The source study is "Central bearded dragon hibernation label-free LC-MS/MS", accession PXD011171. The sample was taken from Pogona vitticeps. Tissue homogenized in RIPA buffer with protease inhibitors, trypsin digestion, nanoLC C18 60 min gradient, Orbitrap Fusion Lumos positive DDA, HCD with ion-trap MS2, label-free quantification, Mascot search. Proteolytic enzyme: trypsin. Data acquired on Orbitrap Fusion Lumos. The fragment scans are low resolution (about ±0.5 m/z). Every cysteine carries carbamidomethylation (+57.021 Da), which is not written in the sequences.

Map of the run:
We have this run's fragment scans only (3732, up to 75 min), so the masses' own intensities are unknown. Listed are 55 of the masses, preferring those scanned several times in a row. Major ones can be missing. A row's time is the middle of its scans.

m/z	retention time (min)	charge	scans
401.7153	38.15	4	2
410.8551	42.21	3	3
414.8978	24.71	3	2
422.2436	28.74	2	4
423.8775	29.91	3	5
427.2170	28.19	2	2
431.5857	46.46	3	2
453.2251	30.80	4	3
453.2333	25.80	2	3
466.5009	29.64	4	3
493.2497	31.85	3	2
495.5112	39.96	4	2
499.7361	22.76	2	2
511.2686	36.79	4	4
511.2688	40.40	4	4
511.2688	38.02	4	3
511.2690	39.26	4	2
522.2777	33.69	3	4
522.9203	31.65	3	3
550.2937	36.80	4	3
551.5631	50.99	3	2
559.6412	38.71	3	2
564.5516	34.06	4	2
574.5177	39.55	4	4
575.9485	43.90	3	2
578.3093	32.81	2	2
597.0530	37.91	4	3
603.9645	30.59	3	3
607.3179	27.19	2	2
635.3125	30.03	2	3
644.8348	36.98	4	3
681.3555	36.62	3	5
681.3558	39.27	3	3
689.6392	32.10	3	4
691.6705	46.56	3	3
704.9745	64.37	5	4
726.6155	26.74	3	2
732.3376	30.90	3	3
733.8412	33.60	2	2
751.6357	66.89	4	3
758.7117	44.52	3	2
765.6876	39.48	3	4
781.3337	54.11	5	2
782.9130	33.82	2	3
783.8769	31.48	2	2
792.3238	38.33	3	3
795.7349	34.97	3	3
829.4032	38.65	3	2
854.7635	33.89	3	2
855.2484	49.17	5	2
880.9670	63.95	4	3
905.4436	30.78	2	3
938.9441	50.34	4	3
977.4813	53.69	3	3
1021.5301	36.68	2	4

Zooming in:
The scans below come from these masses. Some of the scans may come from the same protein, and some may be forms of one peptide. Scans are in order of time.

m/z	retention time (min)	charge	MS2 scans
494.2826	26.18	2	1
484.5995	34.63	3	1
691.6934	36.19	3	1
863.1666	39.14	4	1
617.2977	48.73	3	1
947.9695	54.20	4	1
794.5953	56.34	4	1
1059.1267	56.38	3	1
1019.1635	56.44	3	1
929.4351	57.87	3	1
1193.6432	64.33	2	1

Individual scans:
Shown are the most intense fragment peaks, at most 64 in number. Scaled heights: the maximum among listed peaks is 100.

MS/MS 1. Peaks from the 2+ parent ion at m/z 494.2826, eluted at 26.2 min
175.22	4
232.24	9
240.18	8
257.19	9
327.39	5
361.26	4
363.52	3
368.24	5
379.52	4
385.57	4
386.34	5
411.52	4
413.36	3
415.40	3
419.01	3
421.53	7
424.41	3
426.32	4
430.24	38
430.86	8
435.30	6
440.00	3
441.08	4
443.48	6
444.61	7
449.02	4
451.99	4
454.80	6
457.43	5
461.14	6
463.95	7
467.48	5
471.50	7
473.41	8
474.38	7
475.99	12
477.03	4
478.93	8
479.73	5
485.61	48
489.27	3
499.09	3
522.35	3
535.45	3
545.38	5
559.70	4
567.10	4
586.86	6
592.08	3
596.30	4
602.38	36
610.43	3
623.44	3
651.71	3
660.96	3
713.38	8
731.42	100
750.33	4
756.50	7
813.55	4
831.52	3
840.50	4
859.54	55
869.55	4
Best candidate: KKEGAIEGR
Certainty: almost certain
Could also be: none
What each peak is: 175.22 (y1), 232.24 (y2), 361.26 (y3), 545.38 (y5), 602.38 (y6), 731.42 (y7), 859.54 (y8), 430.24 (y8++), 257.19 (b2), 386.34 (b3), 756.50 (b7), 813.55 (b8), 713.38 (y7-H2O), 240.18 (b2-NH3), 368.24 (b3-H2O), 426.32 (b4-NH3), 610.43 (b6-NH3), 485.61 (parent-H2O++)

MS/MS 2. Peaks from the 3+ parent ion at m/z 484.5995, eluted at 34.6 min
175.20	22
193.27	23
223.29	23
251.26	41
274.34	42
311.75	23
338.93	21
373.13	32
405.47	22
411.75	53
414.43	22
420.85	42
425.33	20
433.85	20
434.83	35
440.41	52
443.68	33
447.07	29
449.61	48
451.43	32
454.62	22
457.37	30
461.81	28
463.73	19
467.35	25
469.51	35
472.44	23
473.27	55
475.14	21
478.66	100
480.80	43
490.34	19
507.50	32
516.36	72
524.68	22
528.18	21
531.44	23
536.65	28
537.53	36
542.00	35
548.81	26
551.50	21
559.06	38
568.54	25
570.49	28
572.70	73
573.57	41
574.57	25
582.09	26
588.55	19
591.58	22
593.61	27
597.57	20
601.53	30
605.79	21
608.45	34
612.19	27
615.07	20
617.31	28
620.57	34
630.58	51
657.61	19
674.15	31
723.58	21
Best candidate: HLKPVEQKAIDSS
Certainty: almost certain
Could also be: none
What each peak is: 193.27 (y2), 620.57 (y6), 537.53 (y10++), 601.53 (y11++), 251.26 (b2), 480.80 (b8++), 516.36 (b9++), 630.58 (b11++), 674.15 (b12++), 223.29 (a2), 478.66 (parent-H2O+++)

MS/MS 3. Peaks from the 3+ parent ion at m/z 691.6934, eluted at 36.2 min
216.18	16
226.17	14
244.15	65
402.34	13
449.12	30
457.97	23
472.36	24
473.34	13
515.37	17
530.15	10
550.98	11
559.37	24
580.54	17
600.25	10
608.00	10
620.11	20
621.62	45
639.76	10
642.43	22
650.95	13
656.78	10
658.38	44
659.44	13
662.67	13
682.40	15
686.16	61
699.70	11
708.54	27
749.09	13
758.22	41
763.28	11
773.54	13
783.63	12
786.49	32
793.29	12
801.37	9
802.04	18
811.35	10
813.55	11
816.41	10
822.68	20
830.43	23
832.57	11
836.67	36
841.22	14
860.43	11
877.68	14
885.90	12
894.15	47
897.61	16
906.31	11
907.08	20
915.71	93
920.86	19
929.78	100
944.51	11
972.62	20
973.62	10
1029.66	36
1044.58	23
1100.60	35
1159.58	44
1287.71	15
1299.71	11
Best candidate: none found

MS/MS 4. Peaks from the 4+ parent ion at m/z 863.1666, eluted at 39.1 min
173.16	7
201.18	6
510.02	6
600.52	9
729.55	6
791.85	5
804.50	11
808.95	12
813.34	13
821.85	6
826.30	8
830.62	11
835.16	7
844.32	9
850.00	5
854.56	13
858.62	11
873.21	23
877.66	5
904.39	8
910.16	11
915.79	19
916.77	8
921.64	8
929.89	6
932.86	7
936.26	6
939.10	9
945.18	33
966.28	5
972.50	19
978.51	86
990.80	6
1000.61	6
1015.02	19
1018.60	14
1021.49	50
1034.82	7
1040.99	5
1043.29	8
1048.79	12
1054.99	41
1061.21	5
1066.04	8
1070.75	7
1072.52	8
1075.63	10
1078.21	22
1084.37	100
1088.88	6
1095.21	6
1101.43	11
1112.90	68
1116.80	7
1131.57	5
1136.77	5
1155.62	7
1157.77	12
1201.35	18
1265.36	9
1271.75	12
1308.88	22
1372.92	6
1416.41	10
Best candidate: LSSTETSQSQSSHEEFRQEPVGSTTESPIRK
Certainty: almost certain
Could also be: none
What each peak is: 600.52 (y5), 729.55 (y6), 830.62 (y7), 1018.60 (y9), 510.02 (y9++), 1075.63 (y10), 1271.75 (y12), 1157.77 (y20++), 1201.35 (y21++), 1265.36 (y22++), 1308.88 (y23++), 873.21 (y23+++), 1372.92 (y24++), 915.79 (y24+++), 1416.41 (y25++), 978.51 (y26+++), 1021.49 (y27+++), 1054.99 (y28+++), 1112.90 (y30+++), 201.18 (b2), 921.64 (b9), 1136.77 (b11), 1000.61 (y9-H2O), 904.39 (b9-NH3), 173.16 (a2)

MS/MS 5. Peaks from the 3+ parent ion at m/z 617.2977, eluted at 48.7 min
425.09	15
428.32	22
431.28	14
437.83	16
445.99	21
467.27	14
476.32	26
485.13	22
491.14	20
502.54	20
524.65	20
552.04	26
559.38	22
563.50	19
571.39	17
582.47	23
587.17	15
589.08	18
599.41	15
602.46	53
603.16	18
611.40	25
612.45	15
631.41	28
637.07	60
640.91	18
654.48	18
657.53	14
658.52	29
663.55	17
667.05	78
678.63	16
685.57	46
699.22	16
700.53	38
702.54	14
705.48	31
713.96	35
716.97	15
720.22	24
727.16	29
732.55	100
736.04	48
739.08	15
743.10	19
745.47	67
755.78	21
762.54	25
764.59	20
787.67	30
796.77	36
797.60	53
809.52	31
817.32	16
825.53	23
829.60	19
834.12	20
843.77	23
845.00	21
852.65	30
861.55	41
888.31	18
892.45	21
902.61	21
Best candidate: GAEEMETVIPTDVM[+15.9949]RR
Certainty: almost certain
Could also be: none
What each peak is: 502.54 (y8++), 552.04 (y9++), 602.46 (y10++), 667.05 (y11++), 732.55 (y12++), 796.77 (y13++), 861.55 (y14++)

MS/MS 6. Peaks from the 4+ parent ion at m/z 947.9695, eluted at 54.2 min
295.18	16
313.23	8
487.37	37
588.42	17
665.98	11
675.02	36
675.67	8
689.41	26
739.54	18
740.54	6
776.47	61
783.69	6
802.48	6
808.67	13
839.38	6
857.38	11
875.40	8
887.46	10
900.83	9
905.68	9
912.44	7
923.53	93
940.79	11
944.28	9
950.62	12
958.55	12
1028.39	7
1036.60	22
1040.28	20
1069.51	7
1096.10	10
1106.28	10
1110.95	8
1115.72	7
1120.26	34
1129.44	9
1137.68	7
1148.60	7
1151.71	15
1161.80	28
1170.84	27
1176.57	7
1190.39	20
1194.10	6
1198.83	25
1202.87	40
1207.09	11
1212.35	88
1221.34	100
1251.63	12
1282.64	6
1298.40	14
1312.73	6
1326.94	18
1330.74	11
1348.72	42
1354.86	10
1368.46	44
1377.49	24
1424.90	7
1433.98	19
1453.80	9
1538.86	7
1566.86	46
Best candidate: AIPTRTVPISDSSQLPHDYCTTPGGTLFSTTPGGTR
Certainty: almost certain
Could also be: none
What each peak is: 487.37 (y5), 588.42 (y6), 689.41 (y7), 776.47 (y8), 923.53 (y9), 1036.60 (y10), 1137.68 (y11), 1251.63 (y13), 1348.72 (y14), 675.02 (y14++), 739.54 (b7), 1151.71 (b11), 1453.80 (b14), 1566.86 (b15), 958.55 (b18++), 1040.28 (b19++), 1120.26 (b20++), 1170.84 (b21++), 1221.34 (b22++), 1298.40 (b24++), 1326.94 (b25++), 1433.98 (b27++), 1176.57 (y12-H2O), 1330.74 (y14-H2O), 1161.80 (b21-H2O++), 1212.35 (b22-H2O++), 1424.90 (b27-H2O++), 1538.86 (a15), 1368.46 (b26-H2O++ or y26-H2O++), 1377.49 (b26++ or y26++), 740.54 (b7 isotope)

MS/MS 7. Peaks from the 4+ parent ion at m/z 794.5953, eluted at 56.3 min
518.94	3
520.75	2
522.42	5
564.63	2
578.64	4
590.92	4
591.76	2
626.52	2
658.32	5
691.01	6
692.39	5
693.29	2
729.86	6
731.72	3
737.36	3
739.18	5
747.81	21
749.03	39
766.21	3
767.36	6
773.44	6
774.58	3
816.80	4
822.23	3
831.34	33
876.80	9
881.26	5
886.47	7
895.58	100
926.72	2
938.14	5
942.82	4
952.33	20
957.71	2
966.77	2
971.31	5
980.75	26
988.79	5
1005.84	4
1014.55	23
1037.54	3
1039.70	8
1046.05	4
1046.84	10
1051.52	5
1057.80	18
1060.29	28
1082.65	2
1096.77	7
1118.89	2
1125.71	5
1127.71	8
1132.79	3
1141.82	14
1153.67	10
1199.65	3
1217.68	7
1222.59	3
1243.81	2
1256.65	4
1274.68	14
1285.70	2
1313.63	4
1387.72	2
Best candidate: NRGHCFGPNICCGEELGCYFGTAETLR
Certainty: almost certain
Could also be: none
What each peak is: 1057.80 (y9), 1217.68 (y10), 1274.68 (y11), 1387.72 (y12), 1153.67 (b10), 1313.63 (b11), 1141.82 (b19++), 1243.81 (b21++), 1039.70 (y9-H2O), 1199.65 (y10-H2O), 1256.65 (y11-H2O), 1060.29 (b18++ or y18-NH3++)

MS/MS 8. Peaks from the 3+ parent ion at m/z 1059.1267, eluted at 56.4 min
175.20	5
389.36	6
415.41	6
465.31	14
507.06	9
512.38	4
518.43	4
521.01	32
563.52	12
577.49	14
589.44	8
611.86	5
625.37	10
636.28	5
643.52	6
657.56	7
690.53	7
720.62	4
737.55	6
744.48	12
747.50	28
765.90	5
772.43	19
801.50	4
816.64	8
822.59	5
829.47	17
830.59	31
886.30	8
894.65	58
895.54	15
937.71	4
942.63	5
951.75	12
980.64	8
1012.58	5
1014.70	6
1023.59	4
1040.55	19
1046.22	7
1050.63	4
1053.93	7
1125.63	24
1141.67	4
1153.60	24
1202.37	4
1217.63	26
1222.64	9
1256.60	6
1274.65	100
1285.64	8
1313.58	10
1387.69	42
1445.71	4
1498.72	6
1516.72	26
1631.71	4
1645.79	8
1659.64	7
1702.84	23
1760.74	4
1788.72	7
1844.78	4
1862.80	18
Same neutral mass as scan 7, at another charge and at about the same time. Recurring here: that scan's b10, b11, b19++, y10, y11 and y12.
Best candidate: NRGHCFGPNICCGEELGCYFGTAETLR
Certainty: almost certain
Could also be: none
What each peak is: 175.20 (y1), 389.36 (y3), 518.43 (y4), 589.44 (y5), 690.53 (y6), 747.50 (y7), 894.65 (y8), 1217.63 (y10), 1274.65 (y11), 1387.69 (y12), 1516.72 (y13), 1645.79 (y14), 1702.84 (y15), 1862.80 (y16), 465.31 (b4), 625.37 (b5), 772.43 (b6), 829.47 (b7), 415.41 (b7++), 1040.55 (b9), 521.01 (b9++), 1153.60 (b10), 577.49 (b10++), 1313.58 (b11), 657.56 (b11++), 737.55 (b12++), 765.90 (b13++), 1659.64 (b14), 830.59 (b14++), 1788.72 (b15), 951.75 (b16++), 1141.67 (b19++), 1256.60 (y11-H2O), 1498.72 (y13-H2O), 1844.78 (y16-H2O), 942.63 (b16-H2O++), 744.48 (a6), 801.50 (a7), 1445.71 (a12), 886.30 (b15-H2O++ or b15-NH3++), 1125.63 (y19++ or a10), 895.54 (y8 isotope)

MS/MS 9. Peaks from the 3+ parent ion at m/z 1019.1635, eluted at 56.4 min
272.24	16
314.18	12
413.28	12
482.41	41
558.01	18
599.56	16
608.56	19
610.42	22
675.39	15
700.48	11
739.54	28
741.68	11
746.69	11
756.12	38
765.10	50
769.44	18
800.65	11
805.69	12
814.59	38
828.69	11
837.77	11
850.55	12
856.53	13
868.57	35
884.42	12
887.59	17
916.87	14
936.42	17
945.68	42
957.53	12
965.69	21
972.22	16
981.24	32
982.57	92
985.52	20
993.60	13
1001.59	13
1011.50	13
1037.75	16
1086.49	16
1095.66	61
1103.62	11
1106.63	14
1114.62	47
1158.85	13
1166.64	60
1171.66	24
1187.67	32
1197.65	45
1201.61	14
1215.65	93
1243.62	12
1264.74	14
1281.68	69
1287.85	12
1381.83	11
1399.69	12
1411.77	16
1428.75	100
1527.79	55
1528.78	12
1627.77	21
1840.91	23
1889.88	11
Best candidate: IRHFSQSEETPSEVFDALNEEQPLPR
Certainty: almost certain
Could also be: none
What each peak is: 272.24 (y2), 482.41 (y4), 610.42 (y5), 739.54 (y6), 868.57 (y7), 982.57 (y8), 1095.66 (y9), 1166.64 (y10), 1281.68 (y11), 1428.75 (y12), 1527.79 (y13), 1840.91 (y16), 769.44 (b6), 856.53 (b7), 985.52 (b8), 1114.62 (b9), 558.01 (b9++), 1215.65 (b10), 608.56 (b10++), 1399.69 (b12), 700.48 (b12++), 765.10 (b13++), 1627.77 (b14), 814.59 (b14++), 1889.88 (b16), 945.68 (b16++), 981.24 (b17++), 1037.75 (b18++), 1287.85 (b22++), 850.55 (y7-H2O), 1264.74 (y11-NH3), 1411.77 (y12-NH3), 1197.65 (b10-H2O), 936.42 (b16-H2O++), 957.53 (a8), 1187.67 (a10), 756.12 (b13-H2O++ or y13-NH3++)

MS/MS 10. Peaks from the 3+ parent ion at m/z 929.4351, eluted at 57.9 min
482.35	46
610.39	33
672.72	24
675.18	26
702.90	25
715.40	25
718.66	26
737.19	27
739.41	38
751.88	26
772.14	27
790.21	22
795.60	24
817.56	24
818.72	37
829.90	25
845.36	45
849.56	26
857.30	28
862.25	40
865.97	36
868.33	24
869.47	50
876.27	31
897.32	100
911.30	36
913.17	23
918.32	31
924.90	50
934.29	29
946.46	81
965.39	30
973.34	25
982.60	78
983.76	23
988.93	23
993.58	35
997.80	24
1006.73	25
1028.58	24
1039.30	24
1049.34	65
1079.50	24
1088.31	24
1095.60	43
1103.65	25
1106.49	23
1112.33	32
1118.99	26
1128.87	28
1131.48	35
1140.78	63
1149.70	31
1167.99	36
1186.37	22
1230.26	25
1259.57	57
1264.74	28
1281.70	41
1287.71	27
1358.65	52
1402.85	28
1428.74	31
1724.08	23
Compared with scan 9, the neutral mass is about 269.19 Da lighter. Recurring here: scan 9's y4, y5, y6, y8, y9, y11 and y12. Moved by the same mass: scan 9's b9 to 845.36 (b7 here), b10 to 946.46 (b8 here), b14 to 1358.65 (b12 here).
Best candidate: HFSQSEETPSEVFDALNEEQPLPR
Certainty: highly likely
Could also be: none
What each peak is: 482.35 (y4), 610.39 (y5), 739.41 (y6), 982.60 (y8), 1095.60 (y9), 1281.70 (y11), 1428.74 (y12), 845.36 (b7), 946.46 (b8), 1259.57 (b11), 1358.65 (b12), 1264.74 (y11-NH3), 983.76 (y8 isotope)

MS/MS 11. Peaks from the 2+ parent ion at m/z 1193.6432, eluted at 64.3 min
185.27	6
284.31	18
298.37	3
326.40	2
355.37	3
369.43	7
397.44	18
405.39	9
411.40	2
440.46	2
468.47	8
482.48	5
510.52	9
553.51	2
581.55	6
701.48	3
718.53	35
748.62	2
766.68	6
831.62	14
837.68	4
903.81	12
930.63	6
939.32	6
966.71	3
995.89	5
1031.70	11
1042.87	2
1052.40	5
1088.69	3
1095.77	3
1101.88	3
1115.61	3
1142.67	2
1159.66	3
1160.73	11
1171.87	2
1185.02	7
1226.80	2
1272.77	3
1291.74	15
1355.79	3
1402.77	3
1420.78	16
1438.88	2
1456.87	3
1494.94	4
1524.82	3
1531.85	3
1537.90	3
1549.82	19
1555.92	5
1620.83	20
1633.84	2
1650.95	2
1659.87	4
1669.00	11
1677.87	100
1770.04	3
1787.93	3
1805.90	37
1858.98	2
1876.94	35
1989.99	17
Best candidate: ALVILAKGAEEMETVIPTDVMR
Certainty: almost certain
Could also be: none
What each peak is: 405.39 (y3), 718.53 (y6), 831.62 (y7), 930.63 (y8), 1031.70 (y9), 1160.73 (y10), 1291.74 (y11), 1420.78 (y12), 1549.82 (y13), 1620.83 (y14), 1677.87 (y15), 1805.90 (y16), 903.81 (y16++), 1876.94 (y17), 939.32 (y17++), 1989.99 (y18), 1052.40 (y19++), 1101.88 (y20++), 185.27 (b2), 284.31 (b3), 397.44 (b4), 510.52 (b5), 581.55 (b6), 766.68 (b8), 837.68 (b9), 966.71 (b10), 1095.77 (b11), 1226.80 (b12), 1355.79 (b13), 1456.87 (b14), 1555.92 (b15), 1669.00 (b16), 701.48 (y6-NH3), 1142.67 (y10-H2O), 1402.77 (y12-H2O), 1531.85 (y13-H2O), 1659.87 (y15-H2O), 1787.93 (y16-H2O), 1858.98 (y17-H2O), 748.62 (b8-H2O), 1438.88 (b14-H2O), 1537.90 (b15-H2O), 1650.95 (b16-H2O), 369.43 (a4), 482.48 (a5), 553.51 (a6)

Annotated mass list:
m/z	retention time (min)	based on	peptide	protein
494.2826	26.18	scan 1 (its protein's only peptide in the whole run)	KKEGAIEGR	EIF3C (rests on one peptide)
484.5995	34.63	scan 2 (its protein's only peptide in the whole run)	HLKPVEQKAIDSS	MRPL30 (rests on one peptide)
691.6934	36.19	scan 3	unknown	-
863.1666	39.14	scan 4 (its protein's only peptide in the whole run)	LSSTETSQSQSSHEEFRQEPVGSTTESPIRK	CNKSR2 (rests on one peptide)
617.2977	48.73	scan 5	GAEEMETVIPTDVM[+15.9949]RR	PARK7
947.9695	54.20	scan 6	AIPTRTVPISDSSQLPHDYCTTPGGTLFSTTPGGTR	EIF4EBP2
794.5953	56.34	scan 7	NRGHCFGPNICCGEELGCYFGTAETLR	OXT
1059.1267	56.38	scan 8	NRGHCFGPNICCGEELGCYFGTAETLR	OXT
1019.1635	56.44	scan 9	IRHFSQSEETPSEVFDALNEEQPLPR	RALGAPA1
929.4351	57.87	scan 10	HFSQSEETPSEVFDALNEEQPLPR	RALGAPA1
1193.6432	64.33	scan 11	ALVILAKGAEEMETVIPTDVMR	PARK7

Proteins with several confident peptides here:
- Scans 5 and 11: 2 peptides of protein deglycase (PARK7, A0A6J0U6X8). These scans cover residues 6-28 of its 189 residues.
- Scans 9 and 10: 2 peptides of Ral GTPase-activating protein subunit alpha-1 isoform X1 (RALGAPA1, A0ABM5FAN7). These scans cover residues 814-839 of its 2599 residues.